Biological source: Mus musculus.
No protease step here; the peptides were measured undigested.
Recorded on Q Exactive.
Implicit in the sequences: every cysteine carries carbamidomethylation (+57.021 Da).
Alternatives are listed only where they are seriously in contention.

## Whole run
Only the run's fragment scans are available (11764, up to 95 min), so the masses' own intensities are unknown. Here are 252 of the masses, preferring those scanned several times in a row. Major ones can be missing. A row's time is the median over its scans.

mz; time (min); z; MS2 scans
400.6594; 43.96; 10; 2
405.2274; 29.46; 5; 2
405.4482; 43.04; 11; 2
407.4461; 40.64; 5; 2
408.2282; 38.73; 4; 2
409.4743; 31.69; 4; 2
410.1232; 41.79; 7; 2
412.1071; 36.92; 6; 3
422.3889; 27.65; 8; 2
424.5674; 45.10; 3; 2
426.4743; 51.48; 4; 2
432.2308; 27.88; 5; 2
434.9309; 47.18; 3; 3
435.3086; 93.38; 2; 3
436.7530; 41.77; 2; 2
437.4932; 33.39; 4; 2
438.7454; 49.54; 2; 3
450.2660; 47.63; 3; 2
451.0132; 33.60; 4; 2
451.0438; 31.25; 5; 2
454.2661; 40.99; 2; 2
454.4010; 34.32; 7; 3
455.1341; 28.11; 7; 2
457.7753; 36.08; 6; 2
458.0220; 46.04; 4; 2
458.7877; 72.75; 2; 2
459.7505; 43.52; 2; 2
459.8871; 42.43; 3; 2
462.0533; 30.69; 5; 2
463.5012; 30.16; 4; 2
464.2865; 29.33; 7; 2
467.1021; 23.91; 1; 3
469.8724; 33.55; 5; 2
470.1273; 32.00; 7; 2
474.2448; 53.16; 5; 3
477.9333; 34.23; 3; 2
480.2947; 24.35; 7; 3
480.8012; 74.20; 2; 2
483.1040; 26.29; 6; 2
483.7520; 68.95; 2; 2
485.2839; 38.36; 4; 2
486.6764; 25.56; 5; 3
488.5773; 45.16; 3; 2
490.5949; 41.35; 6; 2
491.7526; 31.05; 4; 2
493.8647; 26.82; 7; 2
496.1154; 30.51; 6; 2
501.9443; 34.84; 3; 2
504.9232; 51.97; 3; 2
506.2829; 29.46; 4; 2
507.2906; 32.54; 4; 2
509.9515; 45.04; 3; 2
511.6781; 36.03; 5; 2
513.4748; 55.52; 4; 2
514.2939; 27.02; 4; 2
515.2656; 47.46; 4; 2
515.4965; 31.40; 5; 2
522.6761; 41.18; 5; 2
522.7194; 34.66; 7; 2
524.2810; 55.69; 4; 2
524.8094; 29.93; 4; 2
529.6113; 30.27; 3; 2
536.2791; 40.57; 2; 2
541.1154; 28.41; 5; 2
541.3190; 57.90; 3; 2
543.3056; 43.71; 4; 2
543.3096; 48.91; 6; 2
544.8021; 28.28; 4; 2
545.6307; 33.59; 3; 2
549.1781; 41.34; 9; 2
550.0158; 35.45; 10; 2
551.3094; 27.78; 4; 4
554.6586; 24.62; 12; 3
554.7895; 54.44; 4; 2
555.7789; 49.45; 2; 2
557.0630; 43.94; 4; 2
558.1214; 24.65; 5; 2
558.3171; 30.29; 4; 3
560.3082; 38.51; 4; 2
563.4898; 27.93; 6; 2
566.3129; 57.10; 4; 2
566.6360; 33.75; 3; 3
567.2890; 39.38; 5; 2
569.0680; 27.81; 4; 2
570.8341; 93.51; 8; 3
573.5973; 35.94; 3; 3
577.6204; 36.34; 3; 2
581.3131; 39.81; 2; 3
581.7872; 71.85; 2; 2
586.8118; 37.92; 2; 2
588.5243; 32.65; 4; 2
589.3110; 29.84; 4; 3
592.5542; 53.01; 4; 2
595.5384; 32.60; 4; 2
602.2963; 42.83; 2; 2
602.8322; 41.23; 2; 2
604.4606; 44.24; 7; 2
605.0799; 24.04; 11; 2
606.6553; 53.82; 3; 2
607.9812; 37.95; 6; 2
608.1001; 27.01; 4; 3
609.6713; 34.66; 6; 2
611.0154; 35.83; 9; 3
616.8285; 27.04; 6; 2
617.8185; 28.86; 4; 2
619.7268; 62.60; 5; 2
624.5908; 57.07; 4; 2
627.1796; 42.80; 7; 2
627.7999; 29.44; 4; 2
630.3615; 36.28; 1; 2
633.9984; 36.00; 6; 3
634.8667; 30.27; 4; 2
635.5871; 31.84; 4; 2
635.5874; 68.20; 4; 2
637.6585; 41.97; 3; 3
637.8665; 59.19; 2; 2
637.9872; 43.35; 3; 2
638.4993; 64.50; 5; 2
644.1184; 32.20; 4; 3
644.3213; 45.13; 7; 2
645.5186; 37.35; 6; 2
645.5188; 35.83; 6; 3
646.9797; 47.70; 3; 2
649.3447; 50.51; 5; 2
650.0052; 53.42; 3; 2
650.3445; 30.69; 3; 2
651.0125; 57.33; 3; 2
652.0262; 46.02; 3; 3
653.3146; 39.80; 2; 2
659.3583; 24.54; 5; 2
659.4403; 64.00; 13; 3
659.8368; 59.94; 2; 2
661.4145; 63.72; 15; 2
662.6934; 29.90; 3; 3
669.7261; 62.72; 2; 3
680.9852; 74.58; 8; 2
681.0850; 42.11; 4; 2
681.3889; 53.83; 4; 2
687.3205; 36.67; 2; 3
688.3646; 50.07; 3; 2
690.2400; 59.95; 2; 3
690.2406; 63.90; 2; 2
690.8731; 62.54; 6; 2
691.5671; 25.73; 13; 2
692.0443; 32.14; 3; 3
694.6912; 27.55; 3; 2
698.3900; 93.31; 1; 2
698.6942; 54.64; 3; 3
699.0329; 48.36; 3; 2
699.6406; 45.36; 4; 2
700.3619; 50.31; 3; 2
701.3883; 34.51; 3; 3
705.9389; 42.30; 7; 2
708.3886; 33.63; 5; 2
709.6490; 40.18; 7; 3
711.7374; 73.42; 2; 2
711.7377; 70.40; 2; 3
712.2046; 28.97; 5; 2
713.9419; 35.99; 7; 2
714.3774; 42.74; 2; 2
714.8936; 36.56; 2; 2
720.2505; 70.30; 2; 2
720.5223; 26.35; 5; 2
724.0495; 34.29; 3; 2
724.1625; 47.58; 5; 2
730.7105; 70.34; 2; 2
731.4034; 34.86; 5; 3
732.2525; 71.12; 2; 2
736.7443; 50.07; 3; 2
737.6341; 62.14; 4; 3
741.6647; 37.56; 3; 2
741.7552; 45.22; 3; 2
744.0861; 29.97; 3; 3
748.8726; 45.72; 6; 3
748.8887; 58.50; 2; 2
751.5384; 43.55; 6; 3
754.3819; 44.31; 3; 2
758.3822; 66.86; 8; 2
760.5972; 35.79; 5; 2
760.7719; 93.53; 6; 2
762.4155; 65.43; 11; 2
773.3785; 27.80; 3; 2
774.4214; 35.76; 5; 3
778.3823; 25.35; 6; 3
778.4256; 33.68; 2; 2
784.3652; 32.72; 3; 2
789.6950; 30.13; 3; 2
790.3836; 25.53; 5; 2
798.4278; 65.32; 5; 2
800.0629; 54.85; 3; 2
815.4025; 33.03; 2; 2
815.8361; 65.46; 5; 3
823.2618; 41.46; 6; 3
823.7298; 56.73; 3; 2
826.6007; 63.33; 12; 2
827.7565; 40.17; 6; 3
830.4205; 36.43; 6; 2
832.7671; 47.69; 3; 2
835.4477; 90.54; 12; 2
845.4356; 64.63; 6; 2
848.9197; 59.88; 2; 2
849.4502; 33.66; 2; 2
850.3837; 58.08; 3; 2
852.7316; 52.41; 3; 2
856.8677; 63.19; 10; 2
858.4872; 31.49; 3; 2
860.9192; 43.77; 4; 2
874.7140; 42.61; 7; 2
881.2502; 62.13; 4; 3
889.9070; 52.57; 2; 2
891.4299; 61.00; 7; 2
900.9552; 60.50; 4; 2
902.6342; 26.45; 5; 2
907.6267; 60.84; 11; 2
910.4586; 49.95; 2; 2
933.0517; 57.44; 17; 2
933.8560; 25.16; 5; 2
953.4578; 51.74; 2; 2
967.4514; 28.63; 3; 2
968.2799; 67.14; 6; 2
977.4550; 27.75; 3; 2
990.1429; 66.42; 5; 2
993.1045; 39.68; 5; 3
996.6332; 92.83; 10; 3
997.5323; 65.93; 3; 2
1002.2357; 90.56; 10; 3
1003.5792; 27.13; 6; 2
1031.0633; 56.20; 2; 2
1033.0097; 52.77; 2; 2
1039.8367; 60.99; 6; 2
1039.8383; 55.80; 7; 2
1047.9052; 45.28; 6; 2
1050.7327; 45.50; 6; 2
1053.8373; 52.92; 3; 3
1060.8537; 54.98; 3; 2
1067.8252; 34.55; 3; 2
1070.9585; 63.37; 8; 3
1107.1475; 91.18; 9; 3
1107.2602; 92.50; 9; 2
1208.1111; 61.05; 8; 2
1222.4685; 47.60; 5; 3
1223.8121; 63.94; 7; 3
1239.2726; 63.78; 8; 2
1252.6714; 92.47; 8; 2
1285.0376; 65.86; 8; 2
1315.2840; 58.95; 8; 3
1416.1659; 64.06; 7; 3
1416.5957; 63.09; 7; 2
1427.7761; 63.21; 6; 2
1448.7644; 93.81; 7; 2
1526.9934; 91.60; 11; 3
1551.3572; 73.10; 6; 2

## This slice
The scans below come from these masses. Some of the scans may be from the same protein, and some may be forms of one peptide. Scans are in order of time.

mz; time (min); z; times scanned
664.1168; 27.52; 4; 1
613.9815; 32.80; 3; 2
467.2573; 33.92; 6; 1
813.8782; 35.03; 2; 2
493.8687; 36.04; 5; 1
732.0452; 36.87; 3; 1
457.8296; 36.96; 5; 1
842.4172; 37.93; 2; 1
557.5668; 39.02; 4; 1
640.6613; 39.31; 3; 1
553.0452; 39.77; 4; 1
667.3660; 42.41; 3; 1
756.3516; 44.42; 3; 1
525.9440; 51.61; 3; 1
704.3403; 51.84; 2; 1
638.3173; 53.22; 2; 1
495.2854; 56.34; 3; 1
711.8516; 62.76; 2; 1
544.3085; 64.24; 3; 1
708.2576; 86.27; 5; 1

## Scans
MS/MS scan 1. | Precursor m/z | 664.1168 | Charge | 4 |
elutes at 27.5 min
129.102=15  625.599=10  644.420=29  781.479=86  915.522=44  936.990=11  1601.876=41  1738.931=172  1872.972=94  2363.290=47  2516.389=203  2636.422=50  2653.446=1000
Best candidate: TTTRKIVDGRVVSETNDTRVLRH
Estimated confidence: 60%
Not ruled out: none in contention
Peaks accounted for: 781.48 = y6, 915.52 = b8, 936.99 = b17²⁺, 1738.93 = y15, 1872.97 = b17, 2653.45 = precursor

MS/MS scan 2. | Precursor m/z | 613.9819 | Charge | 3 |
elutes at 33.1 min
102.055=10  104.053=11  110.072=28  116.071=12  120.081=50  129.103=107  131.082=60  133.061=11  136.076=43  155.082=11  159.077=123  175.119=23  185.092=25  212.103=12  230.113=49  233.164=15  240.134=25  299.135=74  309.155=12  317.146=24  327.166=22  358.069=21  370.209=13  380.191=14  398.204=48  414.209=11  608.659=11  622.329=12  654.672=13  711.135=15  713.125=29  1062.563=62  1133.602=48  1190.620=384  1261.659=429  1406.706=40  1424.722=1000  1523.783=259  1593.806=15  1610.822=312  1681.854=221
Best candidate: SAASVYAGAGGSGSRISVSR
Estimated confidence: 90%
Not ruled out: none in contention
Peaks accounted for: 131.08 = a2, 136.08 = imm Y, 159.08 = b2, 175.12 = y1, 212.10 = b3-H2O, 230.11 = b3, 299.14 = b4-H2O, 317.15 = b4, 398.20 = b5-H2O, 622.33 = y14-H2O²⁺, 1062.56 = y11, 1133.60 = y12, 1190.62 = y13, 1261.66 = y14, 1406.71 = y15-H2O, 1424.72 = y15, 1523.78 = y16, 1593.81 = y17-NH3, 1610.82 = y17, 1681.85 = y18

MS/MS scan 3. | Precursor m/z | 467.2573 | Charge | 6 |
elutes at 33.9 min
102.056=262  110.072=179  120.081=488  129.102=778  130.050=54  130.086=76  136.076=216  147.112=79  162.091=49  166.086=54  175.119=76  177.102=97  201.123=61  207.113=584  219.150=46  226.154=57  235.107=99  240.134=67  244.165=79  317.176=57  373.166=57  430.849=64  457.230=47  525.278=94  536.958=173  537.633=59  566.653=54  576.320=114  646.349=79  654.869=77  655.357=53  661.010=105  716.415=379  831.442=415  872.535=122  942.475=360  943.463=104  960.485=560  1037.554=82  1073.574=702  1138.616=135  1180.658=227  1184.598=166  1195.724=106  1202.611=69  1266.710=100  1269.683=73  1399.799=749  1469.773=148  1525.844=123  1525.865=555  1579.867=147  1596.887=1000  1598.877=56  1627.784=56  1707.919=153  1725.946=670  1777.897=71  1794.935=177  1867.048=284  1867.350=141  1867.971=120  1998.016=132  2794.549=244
Best candidate: KKQLVRQVREMEAELEDERKQR
Estimated confidence: 90%
Not ruled out: none in contention
Peaks accounted for: 102.06 = imm E, 129.10 = b2²⁺, 175.12 = y1, 716.42 = y5, 831.44 = y6, 942.48 = y7-H2O, 943.46 = y7-NH3, 960.49 = y7, 1073.57 = y8, 1184.60 = y9-H2O, 1202.61 = y9, 1525.87 = b12, 1579.87 = b13-NH3, 1596.89 = b13, 1707.92 = b14-H2O, 1725.95 = b14

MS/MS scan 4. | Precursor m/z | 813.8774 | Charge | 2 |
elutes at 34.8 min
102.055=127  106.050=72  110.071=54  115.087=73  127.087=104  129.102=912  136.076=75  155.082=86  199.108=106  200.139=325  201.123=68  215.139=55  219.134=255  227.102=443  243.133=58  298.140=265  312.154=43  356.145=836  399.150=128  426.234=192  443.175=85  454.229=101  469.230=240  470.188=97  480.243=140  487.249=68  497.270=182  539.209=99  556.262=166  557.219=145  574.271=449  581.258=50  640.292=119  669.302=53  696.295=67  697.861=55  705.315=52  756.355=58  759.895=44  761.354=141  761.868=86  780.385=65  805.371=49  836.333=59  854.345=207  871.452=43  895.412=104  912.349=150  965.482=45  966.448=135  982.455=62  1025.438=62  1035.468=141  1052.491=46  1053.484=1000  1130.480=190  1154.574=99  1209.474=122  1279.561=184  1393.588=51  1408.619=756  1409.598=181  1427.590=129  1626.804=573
Best candidate: AKPEAPGEDASPEELS
Estimated confidence: 99%
Not ruled out: none in contention
Peaks accounted for: 102.06 = imm E, 106.05 = y1, 127.09 = PG-CO internal, 155.08 = PG internal, 199.11 = PE-CO internal, 200.14 = b2, 201.12 = y2-H2O, 215.14 = EL-CO internal, 219.13 = y2, 227.10 = PE internal, 243.13 = EL internal, 298.14 = PEA internal, 356.15 = PEE internal, 399.15 = PGED internal, 426.23 = b4, 443.18 = SPEE internal, 469.23 = PEEL internal, 470.19 = PGEDA internal, 480.24 = b5-NH3, 497.27 = b5, 556.26 = y5-H2O, 557.22 = PGEDAS internal, 574.27 = y5, 581.26 = PEAPGE internal, 640.29 = b13²⁺, 696.30 = b14-NH3²⁺, 761.35 = b15²⁺, 780.39 = b8, 805.37 = precursor-NH3²⁺, 895.41 = b9, 966.45 = b10, 1035.47 = b11-H2O, 1053.48 = b11, 1130.48 = y11, 1279.56 = b13, 1408.62 = b14, 1409.60 = y14-H2O

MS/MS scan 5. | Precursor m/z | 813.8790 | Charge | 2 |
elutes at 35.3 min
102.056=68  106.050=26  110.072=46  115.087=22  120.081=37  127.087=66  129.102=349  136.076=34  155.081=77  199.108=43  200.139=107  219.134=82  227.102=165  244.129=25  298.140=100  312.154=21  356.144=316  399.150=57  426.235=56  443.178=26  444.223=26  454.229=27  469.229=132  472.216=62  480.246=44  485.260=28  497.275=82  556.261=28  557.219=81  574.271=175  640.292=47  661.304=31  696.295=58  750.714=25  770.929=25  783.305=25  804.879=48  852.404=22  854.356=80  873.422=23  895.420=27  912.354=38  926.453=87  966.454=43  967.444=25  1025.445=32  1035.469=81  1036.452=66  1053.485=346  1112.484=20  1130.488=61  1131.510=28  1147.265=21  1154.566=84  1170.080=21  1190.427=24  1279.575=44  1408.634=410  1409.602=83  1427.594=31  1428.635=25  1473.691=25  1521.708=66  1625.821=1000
Same precursor as scan 4. Shared peaks include that scan's b11, b13, b13²⁺, b14, y1, y2, y5 and y11.
Best candidate: AKPEAPGEDASPEELS
Estimated confidence: 99%
Not ruled out: none in contention
Peaks accounted for: 102.06 = imm E, 106.05 = y1, 200.14 = b2, 219.13 = y2, 298.14 = PEA internal, 356.14 = PEE internal, 399.15 = PGED internal, 426.24 = b4, 443.18 = SPEE internal, 469.23 = PEEL internal, 480.25 = b5-NH3, 497.28 = b5, 556.26 = y5-H2O, 557.22 = PGEDAS internal, 574.27 = y5, 640.29 = b13²⁺, 661.30 = y6, 696.30 = b14-NH3²⁺, 804.88 = precursor-H2O²⁺, 895.42 = b9, 966.45 = b10, 1035.47 = b11-H2O, 1036.45 = b11-NH3, 1053.49 = b11, 1112.48 = y11-H2O, 1130.49 = y11, 1279.58 = b13, 1408.63 = b14, 1409.60 = y14-H2O, 1521.71 = b15

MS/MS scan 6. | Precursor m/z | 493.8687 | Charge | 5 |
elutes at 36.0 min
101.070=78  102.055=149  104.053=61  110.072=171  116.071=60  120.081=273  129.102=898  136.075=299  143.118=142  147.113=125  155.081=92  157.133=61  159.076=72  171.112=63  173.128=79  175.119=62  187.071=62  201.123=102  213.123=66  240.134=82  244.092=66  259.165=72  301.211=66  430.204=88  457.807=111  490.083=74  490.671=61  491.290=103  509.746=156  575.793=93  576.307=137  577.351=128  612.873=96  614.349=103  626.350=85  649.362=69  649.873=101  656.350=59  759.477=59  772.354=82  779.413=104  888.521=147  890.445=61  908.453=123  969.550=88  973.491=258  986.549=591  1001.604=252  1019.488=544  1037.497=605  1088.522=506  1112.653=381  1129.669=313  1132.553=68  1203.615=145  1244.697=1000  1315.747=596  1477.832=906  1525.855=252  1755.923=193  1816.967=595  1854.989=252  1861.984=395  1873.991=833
Best candidate: QKHSQAVEELADQLEQTKRVK
Estimated confidence: 99%
Not ruled out: none in contention
Peaks accounted for: 101.07 = a1, 102.06 = imm E, 110.07 = imm H, 120.08 = b2-H2O²⁺, 129.10 = y1-H2O, 147.11 = y1, 240.13 = b2-NH3, 575.79 = b10²⁺, 649.36 = y11-H2O²⁺, 759.48 = y6, 779.41 = b7, 888.52 = y7, 890.45 = b8-H2O, 908.45 = b8, 1001.60 = y8, 1019.49 = b9-H2O, 1037.50 = b9, 1112.65 = y9-NH3, 1129.67 = y9, 1132.55 = b10-H2O, 1203.62 = b11-H2O, 1244.70 = y10, 1315.75 = y11

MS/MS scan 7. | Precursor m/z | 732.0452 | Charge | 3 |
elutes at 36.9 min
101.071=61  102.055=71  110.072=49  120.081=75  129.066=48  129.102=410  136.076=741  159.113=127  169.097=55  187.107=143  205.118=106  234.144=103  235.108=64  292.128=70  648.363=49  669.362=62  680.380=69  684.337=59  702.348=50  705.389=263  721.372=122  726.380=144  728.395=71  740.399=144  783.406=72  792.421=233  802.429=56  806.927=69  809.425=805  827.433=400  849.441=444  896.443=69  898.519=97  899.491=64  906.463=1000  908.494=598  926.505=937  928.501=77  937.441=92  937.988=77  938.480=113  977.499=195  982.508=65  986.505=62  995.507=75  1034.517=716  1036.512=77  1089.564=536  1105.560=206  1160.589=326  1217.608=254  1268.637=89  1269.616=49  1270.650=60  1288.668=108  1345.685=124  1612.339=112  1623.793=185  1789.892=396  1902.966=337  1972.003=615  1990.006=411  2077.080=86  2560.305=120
Best candidate: VRPASSAASVYAGAGGSGSRISVS
Estimated confidence: 99%
Not ruled out: none in contention
Peaks accounted for: 101.07 = AG-CO internal, 120.08 = b2-NH3²⁺, 129.07 = AG internal, 136.08 = imm Y, 169.10 = PA internal, 187.11 = y2-H2O, 205.12 = y2, 235.11 = YA internal, 292.13 = YAG internal, 648.36 = y6, 669.36 = b7, 705.39 = y7, 740.40 = b8, 792.42 = y8, 809.43 = b9-H2O, 827.43 = b9, 849.44 = y9, 906.46 = y10, 908.49 = b10-H2O, 926.51 = b10, 977.50 = y11, 986.51 = b22-H2O²⁺, 995.51 = b22²⁺, 1034.52 = y12, 1036.51 = b23-NH3²⁺, 1089.56 = b11, 1105.56 = y13, 1160.59 = b12, 1217.61 = b13, 1268.64 = y14, 1270.65 = b14-H2O, 1288.67 = b14, 1345.69 = b15, 1789.89 = b20, 1902.97 = b21, 1972.00 = b22-H2O, 1990.01 = b22

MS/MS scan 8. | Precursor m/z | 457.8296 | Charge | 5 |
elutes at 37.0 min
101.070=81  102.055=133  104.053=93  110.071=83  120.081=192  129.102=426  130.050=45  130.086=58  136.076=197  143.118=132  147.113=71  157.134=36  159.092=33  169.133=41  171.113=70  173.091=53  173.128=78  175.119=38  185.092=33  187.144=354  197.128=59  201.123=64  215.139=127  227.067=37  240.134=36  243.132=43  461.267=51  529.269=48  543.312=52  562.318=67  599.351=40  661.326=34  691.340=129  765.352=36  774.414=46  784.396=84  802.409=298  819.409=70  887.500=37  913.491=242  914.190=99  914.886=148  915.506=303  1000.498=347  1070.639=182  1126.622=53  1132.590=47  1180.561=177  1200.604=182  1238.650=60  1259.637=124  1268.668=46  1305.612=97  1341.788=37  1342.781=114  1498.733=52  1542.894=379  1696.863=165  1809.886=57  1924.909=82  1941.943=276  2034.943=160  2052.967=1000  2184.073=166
Best candidate: TLEDEAKTHEAQIQEMRQK
Estimated confidence: 90%
Not ruled out: none in contention
Peaks accounted for: 101.07 = imm Q, 102.06 = imm E, 104.05 = imm M, 110.07 = imm H, 129.10 = y1-H2O, 130.09 = y1-NH3, 147.11 = y1, 187.14 = a2, 197.13 = b2-H2O, 215.14 = b2, 562.32 = y4, 819.41 = y6, 1498.73 = y12, 1809.89 = y15-NH3, 1924.91 = y16-NH3, 1941.94 = y16, 2052.97 = y17-H2O, 2184.07 = y18

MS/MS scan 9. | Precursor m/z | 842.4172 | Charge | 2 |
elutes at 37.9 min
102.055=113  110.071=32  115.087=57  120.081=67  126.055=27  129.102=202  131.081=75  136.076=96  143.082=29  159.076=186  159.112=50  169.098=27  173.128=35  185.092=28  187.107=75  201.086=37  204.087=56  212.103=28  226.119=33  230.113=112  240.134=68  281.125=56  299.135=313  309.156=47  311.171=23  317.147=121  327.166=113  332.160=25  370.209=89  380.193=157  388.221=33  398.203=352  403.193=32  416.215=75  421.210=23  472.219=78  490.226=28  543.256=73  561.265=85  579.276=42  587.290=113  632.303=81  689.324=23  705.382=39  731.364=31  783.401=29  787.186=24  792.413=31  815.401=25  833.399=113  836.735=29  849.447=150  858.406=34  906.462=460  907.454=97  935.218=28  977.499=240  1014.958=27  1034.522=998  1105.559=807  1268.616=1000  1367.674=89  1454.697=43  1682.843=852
Compared with scan 2, this peptide measures about 156.10 Da lighter. Recurring here: scan 2's b2, b3 and b4. Moved by the same mass: that scan's y11 to 906.46 (y10 here), y12 to 977.50 (y11 here), y13 to 1034.52 (y12 here), y14 to 1105.56 (y13 here), y15 to 1268.62 (y14 here).
Best candidate: SAASVYAGAGGSGSRISVS
Estimated confidence: 99%
Not ruled out: none in contention
Peaks accounted for: 115.09 = AA-CO internal, 131.08 = a2, 136.08 = imm Y, 143.08 = AA internal, 159.08 = b2, 187.11 = y2-H2O, 212.10 = b3-H2O, 230.11 = b3, 299.14 = b4-H2O, 317.15 = b4, 388.22 = a5, 398.20 = b5-H2O, 416.22 = b5, 421.21 = ASVY internal, 561.27 = b6-H2O, 579.28 = b6, 632.30 = b7-H2O, 689.32 = b8-H2O, 705.38 = y7, 731.36 = b17-H2O²⁺, 792.41 = y8, 833.40 = precursor-H2O²⁺, 849.45 = y9, 906.46 = y10, 977.50 = y11, 1034.52 = y12, 1105.56 = y13, 1268.62 = y14, 1367.67 = y15, 1454.70 = y16

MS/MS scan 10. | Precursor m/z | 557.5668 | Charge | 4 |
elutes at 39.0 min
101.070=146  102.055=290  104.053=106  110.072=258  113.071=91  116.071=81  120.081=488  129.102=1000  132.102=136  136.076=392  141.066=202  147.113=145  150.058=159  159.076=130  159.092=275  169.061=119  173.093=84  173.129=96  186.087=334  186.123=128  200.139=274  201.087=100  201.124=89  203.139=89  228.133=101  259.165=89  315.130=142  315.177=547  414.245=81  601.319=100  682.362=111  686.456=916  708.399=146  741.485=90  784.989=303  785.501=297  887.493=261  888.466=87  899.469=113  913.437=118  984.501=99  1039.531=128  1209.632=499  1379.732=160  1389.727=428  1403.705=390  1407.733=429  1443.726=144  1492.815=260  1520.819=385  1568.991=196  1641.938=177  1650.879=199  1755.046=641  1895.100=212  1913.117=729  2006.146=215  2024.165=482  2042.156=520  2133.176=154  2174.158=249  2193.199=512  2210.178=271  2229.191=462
Best candidate: NAEGTWSVEKVIQVPSKKVK
Estimated confidence: 90%
Not ruled out: none in contention
Peaks accounted for: 101.07 = imm Q, 102.06 = imm E, 129.10 = y1-H2O, 147.11 = y1, 159.09 = imm W, 169.06 = b2-NH3, 186.09 = b2, 315.13 = b3, 686.46 = y6, 784.99 = y14²⁺, 1568.99 = y14, 1755.05 = y15, 1895.10 = y17-H2O, 1913.12 = y17, 2024.17 = y18-H2O, 2042.16 = y18

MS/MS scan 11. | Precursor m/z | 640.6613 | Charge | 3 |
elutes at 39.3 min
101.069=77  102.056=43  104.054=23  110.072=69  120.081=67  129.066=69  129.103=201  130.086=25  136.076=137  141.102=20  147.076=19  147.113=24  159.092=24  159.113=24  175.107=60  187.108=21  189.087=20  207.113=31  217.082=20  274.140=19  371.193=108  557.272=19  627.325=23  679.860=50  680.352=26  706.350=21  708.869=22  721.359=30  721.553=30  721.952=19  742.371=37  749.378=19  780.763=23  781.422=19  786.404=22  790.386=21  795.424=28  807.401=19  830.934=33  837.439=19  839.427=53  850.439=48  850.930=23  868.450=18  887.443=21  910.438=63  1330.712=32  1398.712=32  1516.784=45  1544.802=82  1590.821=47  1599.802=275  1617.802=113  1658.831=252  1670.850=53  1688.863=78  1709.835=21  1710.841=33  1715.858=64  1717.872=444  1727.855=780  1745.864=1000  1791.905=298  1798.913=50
Best candidate: GAGGSGSRISVSRSVWGGSVG
Estimated confidence: 90%
Not ruled out: none in contention
Peaks accounted for: 101.07 = a2, 129.07 = b2, 159.09 = imm W, 159.11 = SV-CO internal, 175.11 = y2, 187.11 = SV internal, 274.14 = SVS internal, 679.86 = b15²⁺, 839.43 = y17²⁺, 887.44 = y9-NH3, 1516.78 = y15-NH3, 1544.80 = b16, 1590.82 = y16, 1658.83 = b18, 1717.87 = y18-NH3, 1727.86 = b19-H2O, 1745.86 = b19, 1791.91 = y19

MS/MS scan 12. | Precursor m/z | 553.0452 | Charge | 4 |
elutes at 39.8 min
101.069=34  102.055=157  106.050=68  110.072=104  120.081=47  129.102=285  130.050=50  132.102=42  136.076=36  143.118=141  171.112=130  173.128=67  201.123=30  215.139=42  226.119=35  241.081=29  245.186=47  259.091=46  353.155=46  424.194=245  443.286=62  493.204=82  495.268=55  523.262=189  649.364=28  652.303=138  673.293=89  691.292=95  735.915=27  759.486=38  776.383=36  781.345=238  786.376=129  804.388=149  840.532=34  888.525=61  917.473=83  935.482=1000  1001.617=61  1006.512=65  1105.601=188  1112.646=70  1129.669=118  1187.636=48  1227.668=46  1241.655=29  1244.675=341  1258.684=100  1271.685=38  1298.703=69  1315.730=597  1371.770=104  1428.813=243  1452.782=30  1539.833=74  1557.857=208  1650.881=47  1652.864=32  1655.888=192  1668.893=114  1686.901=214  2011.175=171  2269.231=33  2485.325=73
Compared with scan 6, this peptide measures about 256.16 Da lighter. The peaks in common include scan 6's y6, y7, y8, y9 and y11. Moved by the same mass: scan 6's b7 to 523.26 (b5 here), b8 to 652.30 (b6 here), b9 to 781.35 (b7 here).
Best candidate: HSQAVEELADQLEQTKRVK
Estimated confidence: 99%
Not ruled out: none in contention
Peaks accounted for: 102.06 = imm E, 110.07 = imm H, 129.10 = y1-H2O, 143.12 = AV-CO internal, 171.11 = AV internal, 241.08 = EE-H2O internal, 259.09 = EE internal, 353.16 = b3, 424.19 = b4, 495.27 = a5, 523.26 = b5, 649.36 = y11-H2O²⁺, 652.30 = b6, 759.49 = y6, 781.35 = b7, 888.53 = y7, 1001.62 = y8, 1112.65 = y9-NH3, 1129.67 = y9, 1227.67 = y10-NH3, 1298.70 = y11-NH3, 1315.73 = y11, 1428.81 = y12, 1539.83 = y13-H2O, 1557.86 = y13, 1668.89 = y14-H2O, 1686.90 = y14

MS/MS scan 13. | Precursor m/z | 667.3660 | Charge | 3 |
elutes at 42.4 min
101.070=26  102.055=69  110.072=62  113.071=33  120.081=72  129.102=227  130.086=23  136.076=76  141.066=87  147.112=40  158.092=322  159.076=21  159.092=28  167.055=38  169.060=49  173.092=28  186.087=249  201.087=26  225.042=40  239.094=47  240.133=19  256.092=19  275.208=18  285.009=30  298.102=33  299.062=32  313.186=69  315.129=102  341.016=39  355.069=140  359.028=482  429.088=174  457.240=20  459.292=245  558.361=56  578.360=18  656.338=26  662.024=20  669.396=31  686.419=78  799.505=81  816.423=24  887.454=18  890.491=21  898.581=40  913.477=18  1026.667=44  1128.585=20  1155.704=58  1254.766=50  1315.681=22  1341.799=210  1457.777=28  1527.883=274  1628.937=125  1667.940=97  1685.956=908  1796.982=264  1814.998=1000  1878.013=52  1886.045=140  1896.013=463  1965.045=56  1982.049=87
Relative to scan 10, the neutral mass is about 227.16 Da lighter. The peaks in common include scan 10's b2, b3 and y1. Shifted by that mass: that scan's y6 to 459.29 (y4 here), y14 to 1341.80 (y12 here), y15 to 1527.88 (y13 here), y17 to 1685.96 (y15 here), y18 to 1815.00 (y16 here).
Best candidate: NAEGTWSVEKVIQVPSKK
Estimated confidence: 99%
Not ruled out: none in contention
Peaks accounted for: 101.07 = imm Q, 102.06 = imm E, 129.10 = y1-H2O, 130.09 = y1-NH3, 141.07 = GT-H2O internal, 147.11 = y1, 158.09 = a2, 159.08 = GT internal, 159.09 = imm W, 169.06 = b2-NH3, 173.09 = AE-CO internal, 186.09 = b2, 201.09 = AE internal, 275.21 = y2, 298.10 = b3-NH3, 313.19 = PSK internal, 315.13 = b3, 459.29 = y4, 558.36 = y5, 578.36 = y10²⁺, 669.40 = y6-NH3, 686.42 = y6, 799.51 = y7, 1026.67 = y9, 1155.70 = y10, 1254.77 = y11, 1341.80 = y12, 1527.88 = y13, 1628.94 = y14, 1667.94 = y15-H2O, 1685.96 = y15, 1796.98 = y16-H2O, 1815.00 = y16, 1886.05 = y17

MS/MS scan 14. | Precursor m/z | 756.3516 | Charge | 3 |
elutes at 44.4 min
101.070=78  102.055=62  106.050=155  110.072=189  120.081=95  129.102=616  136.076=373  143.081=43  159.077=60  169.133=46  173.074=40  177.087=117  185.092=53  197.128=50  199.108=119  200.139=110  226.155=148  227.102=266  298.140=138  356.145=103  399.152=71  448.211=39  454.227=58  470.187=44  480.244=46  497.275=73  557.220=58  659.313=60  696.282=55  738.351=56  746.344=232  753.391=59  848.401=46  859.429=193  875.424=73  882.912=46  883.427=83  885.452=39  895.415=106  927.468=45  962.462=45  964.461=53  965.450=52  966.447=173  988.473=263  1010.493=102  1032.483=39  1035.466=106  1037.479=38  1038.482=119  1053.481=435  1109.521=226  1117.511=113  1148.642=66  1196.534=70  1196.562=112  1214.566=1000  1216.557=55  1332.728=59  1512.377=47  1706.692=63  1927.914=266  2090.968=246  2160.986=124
Relative to scan 5, this peptide measures about 640.29 Da heavier. The peaks in common include that scan's b2, b5, b9, b10, b11 and y1. Moved by the same mass: scan 5's y2 to 859.43 (y7 here), y5 to 1214.57 (y10 here).
Best candidate: AKPEAPGEDASPEELSRYYAS
Estimated confidence: 98%
Not ruled out: none in contention
Peaks accounted for: 102.06 = imm E, 106.05 = y1, 136.08 = imm Y, 159.08 = y2-H2O, 177.09 = y2, 185.09 = SP internal, 199.11 = PE-CO internal, 200.14 = b2, 226.16 = KP internal, 227.10 = PE internal, 298.14 = PEA internal, 356.15 = PEE internal, 399.15 = PGED internal, 448.21 = b9²⁺, 470.19 = PGEDA internal, 480.24 = b5-NH3, 497.28 = b5, 557.22 = PGEDAS internal, 659.31 = y5, 746.34 = y6, 859.43 = y7, 882.91 = b17²⁺, 895.42 = b9, 964.46 = b18²⁺, 966.45 = b10, 988.47 = y8, 1035.47 = b11-H2O, 1037.48 = b19-NH3²⁺, 1053.48 = b11, 1117.51 = y9, 1196.56 = y10-H2O, 1214.57 = y10, 1927.91 = b18, 2090.97 = b19

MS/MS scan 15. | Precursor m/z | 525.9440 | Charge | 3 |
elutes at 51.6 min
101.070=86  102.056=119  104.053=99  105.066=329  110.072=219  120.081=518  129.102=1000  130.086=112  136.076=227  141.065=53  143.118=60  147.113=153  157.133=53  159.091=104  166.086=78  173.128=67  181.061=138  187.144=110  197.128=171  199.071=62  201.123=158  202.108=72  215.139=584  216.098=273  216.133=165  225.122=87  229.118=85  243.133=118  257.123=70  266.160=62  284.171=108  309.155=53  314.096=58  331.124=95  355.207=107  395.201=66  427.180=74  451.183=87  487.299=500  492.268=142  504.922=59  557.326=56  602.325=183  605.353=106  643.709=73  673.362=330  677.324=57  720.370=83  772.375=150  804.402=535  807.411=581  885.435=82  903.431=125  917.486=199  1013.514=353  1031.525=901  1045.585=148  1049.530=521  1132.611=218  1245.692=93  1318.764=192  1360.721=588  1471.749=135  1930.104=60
Best candidate: SQDLSKIMADIRAQ
Estimated confidence: 99%
Not ruled out: none in contention
Peaks accounted for: 101.07 = imm Q, 104.05 = imm M, 199.07 = b2-NH3, 216.10 = b2, 314.10 = b3-NH3, 331.12 = b3, 427.18 = b4-NH3, 487.30 = y4, 602.33 = y5, 673.36 = y6, 804.40 = y7, 917.49 = y8, 1045.59 = y9, 1132.61 = y10, 1245.69 = y11, 1360.72 = y12, 1471.75 = y13-NH3

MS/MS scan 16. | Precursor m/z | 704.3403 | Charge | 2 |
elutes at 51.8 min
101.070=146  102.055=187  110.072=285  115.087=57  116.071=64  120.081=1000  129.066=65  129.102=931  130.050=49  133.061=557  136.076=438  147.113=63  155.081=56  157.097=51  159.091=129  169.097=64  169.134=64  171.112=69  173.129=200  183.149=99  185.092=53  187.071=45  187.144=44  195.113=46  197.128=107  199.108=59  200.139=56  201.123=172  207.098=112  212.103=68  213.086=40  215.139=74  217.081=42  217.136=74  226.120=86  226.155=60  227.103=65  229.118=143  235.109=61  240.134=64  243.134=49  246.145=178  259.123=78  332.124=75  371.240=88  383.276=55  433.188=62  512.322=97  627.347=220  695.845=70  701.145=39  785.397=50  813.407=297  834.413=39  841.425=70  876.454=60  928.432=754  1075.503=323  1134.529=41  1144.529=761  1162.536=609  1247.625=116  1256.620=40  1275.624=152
Best candidate: RLLEDGEDFSLN
Estimated confidence: 99%
Not ruled out: none in contention
Peaks accounted for: 102.06 = imm E, 120.08 = imm F, 133.06 = y1, 173.13 = SL-CO internal, 187.07 = GE internal, 201.12 = SL internal, 215.14 = LE-CO internal, 229.12 = y2-NH3, 235.11 = FS internal, 243.13 = LE internal, 246.15 = y2, 383.28 = b3, 512.32 = b4, 627.35 = b5, 813.41 = b7, 928.43 = b8, 1075.50 = b9, 1144.53 = b10-H2O, 1162.54 = b10, 1247.63 = a11, 1275.62 = b11

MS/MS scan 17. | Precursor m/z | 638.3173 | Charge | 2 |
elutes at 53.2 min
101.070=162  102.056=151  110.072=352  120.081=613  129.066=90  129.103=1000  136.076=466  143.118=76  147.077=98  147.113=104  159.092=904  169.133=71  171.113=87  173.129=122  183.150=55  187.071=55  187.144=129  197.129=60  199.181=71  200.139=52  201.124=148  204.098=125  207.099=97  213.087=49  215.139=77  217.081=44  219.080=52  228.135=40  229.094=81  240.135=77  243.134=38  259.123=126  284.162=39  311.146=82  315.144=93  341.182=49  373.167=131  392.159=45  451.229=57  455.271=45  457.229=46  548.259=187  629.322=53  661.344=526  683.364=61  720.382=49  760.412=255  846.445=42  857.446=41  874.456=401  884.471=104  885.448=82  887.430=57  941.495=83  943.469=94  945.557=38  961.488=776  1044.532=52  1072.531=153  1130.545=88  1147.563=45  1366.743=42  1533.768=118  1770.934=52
Best candidate: GAWSNVLRGMGGA
Estimated confidence: 99%
Not ruled out: none in contention
Peaks accounted for: 101.07 = a2, 129.07 = b2, 147.08 = y2, 159.09 = imm W, 204.10 = y3, 315.14 = b3, 392.16 = y5, 548.26 = y6, 661.34 = y7, 760.41 = y8, 874.46 = y9, 884.47 = b8, 941.50 = b9, 943.47 = y10-H2O, 961.49 = y10, 1044.53 = a10, 1072.53 = b10, 1130.55 = y11-NH3, 1147.56 = y11

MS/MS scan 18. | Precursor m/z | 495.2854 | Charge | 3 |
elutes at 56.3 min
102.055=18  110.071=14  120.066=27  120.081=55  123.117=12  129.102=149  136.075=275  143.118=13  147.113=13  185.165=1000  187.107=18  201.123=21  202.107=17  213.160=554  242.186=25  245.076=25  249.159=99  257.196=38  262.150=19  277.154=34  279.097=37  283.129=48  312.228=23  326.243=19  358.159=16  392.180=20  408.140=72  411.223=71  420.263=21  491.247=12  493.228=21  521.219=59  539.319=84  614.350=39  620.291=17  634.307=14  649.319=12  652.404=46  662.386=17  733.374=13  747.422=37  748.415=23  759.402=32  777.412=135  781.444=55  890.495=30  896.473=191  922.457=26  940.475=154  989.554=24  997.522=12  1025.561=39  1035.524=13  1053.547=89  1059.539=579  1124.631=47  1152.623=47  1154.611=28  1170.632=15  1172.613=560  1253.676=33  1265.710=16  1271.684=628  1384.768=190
Best candidate: VLVLYDEIKKYT
Estimated confidence: 99%
Not ruled out: none in contention
Peaks accounted for: 102.06 = y1-H2O, 120.07 = y1, 136.08 = imm Y, 185.17 = a2, 213.16 = b2, 242.19 = IK internal, 245.08 = DE internal, 249.16 = LY-CO internal, 257.20 = KK internal, 277.15 = LY internal, 279.10 = YD internal, 283.13 = y2, 312.23 = b3, 326.24 = LVL internal, 358.16 = DEI internal, 392.18 = LYD internal, 408.14 = YDE internal, 411.22 = y3, 420.26 = KKY internal, 491.25 = VLYD internal, 539.32 = y4, 652.40 = y5, 781.44 = y6, 896.47 = y7, 1059.54 = y8, 1154.61 = y9-H2O, 1172.61 = y9, 1253.68 = y10-H2O, 1271.68 = y10, 1384.77 = y11

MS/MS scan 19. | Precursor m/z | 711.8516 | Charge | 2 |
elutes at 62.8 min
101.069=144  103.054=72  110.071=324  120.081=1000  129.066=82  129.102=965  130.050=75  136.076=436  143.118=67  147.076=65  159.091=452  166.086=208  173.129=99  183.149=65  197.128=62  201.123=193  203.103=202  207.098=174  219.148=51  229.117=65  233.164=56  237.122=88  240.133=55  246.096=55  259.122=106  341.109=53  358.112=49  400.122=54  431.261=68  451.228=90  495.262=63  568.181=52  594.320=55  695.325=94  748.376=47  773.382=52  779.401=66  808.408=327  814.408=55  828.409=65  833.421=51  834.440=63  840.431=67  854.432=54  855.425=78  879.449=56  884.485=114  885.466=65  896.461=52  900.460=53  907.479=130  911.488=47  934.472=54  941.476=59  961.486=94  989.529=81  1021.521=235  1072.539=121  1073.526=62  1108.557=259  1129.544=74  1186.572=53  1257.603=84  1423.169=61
Compared with scan 17, the neutral mass is about 147.07 Da heavier. The peaks in common include scan 17's b2 and b10. Shifted by that mass: that scan's y6 to 695.33 (y7 here), y7 to 808.41 (y8 here), y8 to 907.48 (y9 here), y9 to 1021.52 (y10 here), y10 to 1108.56 (y11 here).
Best candidate: GAWSNVLRGMGGAF
Estimated confidence: 99%
Not ruled out: none in contention
Peaks accounted for: 120.08 = imm F, 129.07 = b2, 159.09 = imm W, 166.09 = y1, 237.12 = y2, 695.33 = y7, 808.41 = y8, 907.48 = y9, 1021.52 = y10, 1072.54 = b10, 1108.56 = y11, 1129.54 = b11, 1186.57 = b12, 1257.60 = b13

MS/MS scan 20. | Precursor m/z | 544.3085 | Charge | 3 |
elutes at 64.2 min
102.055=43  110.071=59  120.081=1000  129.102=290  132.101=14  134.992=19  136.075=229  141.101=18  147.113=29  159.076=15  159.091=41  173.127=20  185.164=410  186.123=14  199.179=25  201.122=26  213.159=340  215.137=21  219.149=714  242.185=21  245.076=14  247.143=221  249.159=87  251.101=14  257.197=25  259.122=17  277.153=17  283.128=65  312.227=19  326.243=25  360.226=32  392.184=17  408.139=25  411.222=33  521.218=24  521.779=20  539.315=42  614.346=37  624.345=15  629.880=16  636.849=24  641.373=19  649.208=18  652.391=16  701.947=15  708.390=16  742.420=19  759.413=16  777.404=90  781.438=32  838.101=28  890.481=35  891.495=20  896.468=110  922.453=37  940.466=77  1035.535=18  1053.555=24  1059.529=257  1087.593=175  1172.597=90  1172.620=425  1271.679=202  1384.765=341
Against scan 18, this peptide measures about 147.07 Da heavier. Recurring here: scan 18's y3, y4, y6, y7, y8, y9, y10 and y11. Shifted by that mass: that scan's b2 to 360.23 (b3 here).
Best candidate: FVLVLYDEIKKYT
Estimated confidence: 99%
Not ruled out: none in contention
Peaks accounted for: 102.06 = y1-H2O, 120.08 = imm F, 136.08 = imm Y, 185.16 = VL-CO internal, 213.16 = VL internal, 219.15 = a2, 242.19 = IK internal, 245.08 = DE internal, 247.14 = b2, 249.16 = LY-CO internal, 257.20 = KK internal, 277.15 = LY internal, 283.13 = y2, 312.23 = VLV internal, 326.24 = LVL internal, 360.23 = b3, 408.14 = YDE internal, 411.22 = y3, 521.22 = LYDE internal, 539.32 = y4, 742.42 = y12²⁺, 781.44 = y6, 896.47 = y7, 1059.53 = y8, 1172.62 = y9, 1271.68 = y10, 1384.77 = y11

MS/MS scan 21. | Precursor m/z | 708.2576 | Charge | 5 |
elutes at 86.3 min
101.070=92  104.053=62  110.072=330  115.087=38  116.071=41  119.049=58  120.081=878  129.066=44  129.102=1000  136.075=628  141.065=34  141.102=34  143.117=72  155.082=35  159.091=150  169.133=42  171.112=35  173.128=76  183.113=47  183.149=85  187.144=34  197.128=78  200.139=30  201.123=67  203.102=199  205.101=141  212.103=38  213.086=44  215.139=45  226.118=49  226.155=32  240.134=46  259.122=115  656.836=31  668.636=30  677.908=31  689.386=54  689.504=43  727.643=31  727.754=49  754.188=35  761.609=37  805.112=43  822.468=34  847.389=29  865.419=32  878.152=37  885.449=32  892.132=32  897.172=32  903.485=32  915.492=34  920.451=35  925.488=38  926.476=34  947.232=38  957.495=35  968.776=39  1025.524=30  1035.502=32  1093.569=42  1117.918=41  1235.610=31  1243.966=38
Best candidate: unknown

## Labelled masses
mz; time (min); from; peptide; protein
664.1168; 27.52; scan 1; TTTRKIVDGRVVSETNDTRVLRH (uncertain); Krt18 (or a close relative), if the peptide is right
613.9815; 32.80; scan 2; SAASVYAGAGGSGSRISVSR; Krt18 (or a close relative)
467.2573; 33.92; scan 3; KKQLVRQVREMEAELEDERKQR; Myh9
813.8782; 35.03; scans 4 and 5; AKPEAPGEDASPEELS; Pyy
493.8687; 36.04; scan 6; QKHSQAVEELADQLEQTKRVK; Myh9
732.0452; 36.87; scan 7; VRPASSAASVYAGAGGSGSRISVS; Krt18 (or a close relative)
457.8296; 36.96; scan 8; TLEDEAKTHEAQIQEMRQK; Myh9
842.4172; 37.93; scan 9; SAASVYAGAGGSGSRISVS; Krt18 (or a close relative)
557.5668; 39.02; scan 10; NAEGTWSVEKVIQVPSKKVK; Selenbp1
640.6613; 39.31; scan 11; GAGGSGSRISVSRSVWGGSVG; Krt18 (or a close relative)
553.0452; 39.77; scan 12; HSQAVEELADQLEQTKRVK; Myh9
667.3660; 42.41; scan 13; NAEGTWSVEKVIQVPSKK; Selenbp1
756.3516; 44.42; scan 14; AKPEAPGEDASPEELSRYYAS; Pyy
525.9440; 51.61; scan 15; SQDLSKIMADIRAQ; Krt18 (or a close relative)
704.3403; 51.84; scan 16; RLLEDGEDFSLN; Krt18 (or a close relative)
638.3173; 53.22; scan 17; GAWSNVLRGMGGA; Slc25a5 (or a close relative)
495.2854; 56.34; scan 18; VLVLYDEIKKYT; Slc25a5
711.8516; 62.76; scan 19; GAWSNVLRGMGGAF; Slc25a5 (or a close relative)
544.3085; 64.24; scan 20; FVLVLYDEIKKYT; Slc25a5
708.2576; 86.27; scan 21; no label; -

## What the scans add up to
- Scans 2, 7, 9, 11, 15 and 16: 6 peptides of Keratin, type I cytoskeletal 18 (Krt18, P05784). These scans cover residues 27-59, 235-248 and 375-386 of its 423 residues. Scan 1 may belong here too.
- Scans 3, 6, 8 and 12: 4 peptides of Myosin-9 (Myh9, Q8VDD5). These scans cover residues 1175-1212 and 1584-1605 of its 1960 residues.
- Scans 4, 5 and 14: 2 peptides of Peptide YY (Pyy, Q9EPS2). These scans cover residues 31-51 of its 98 residues.
- Scans 10 and 13: 2 peptides of Methanethiol oxidase (Selenbp1, P17563). These scans cover residues 280-299 of its 472 residues.
- Scans 17, 18, 19 and 20: 4 peptides of ADP/ATP translocase 2 (Slc25a5, P51881). These scans cover residues 273-298 of its 298 residues. 2 of the peptides could also come from a close relative.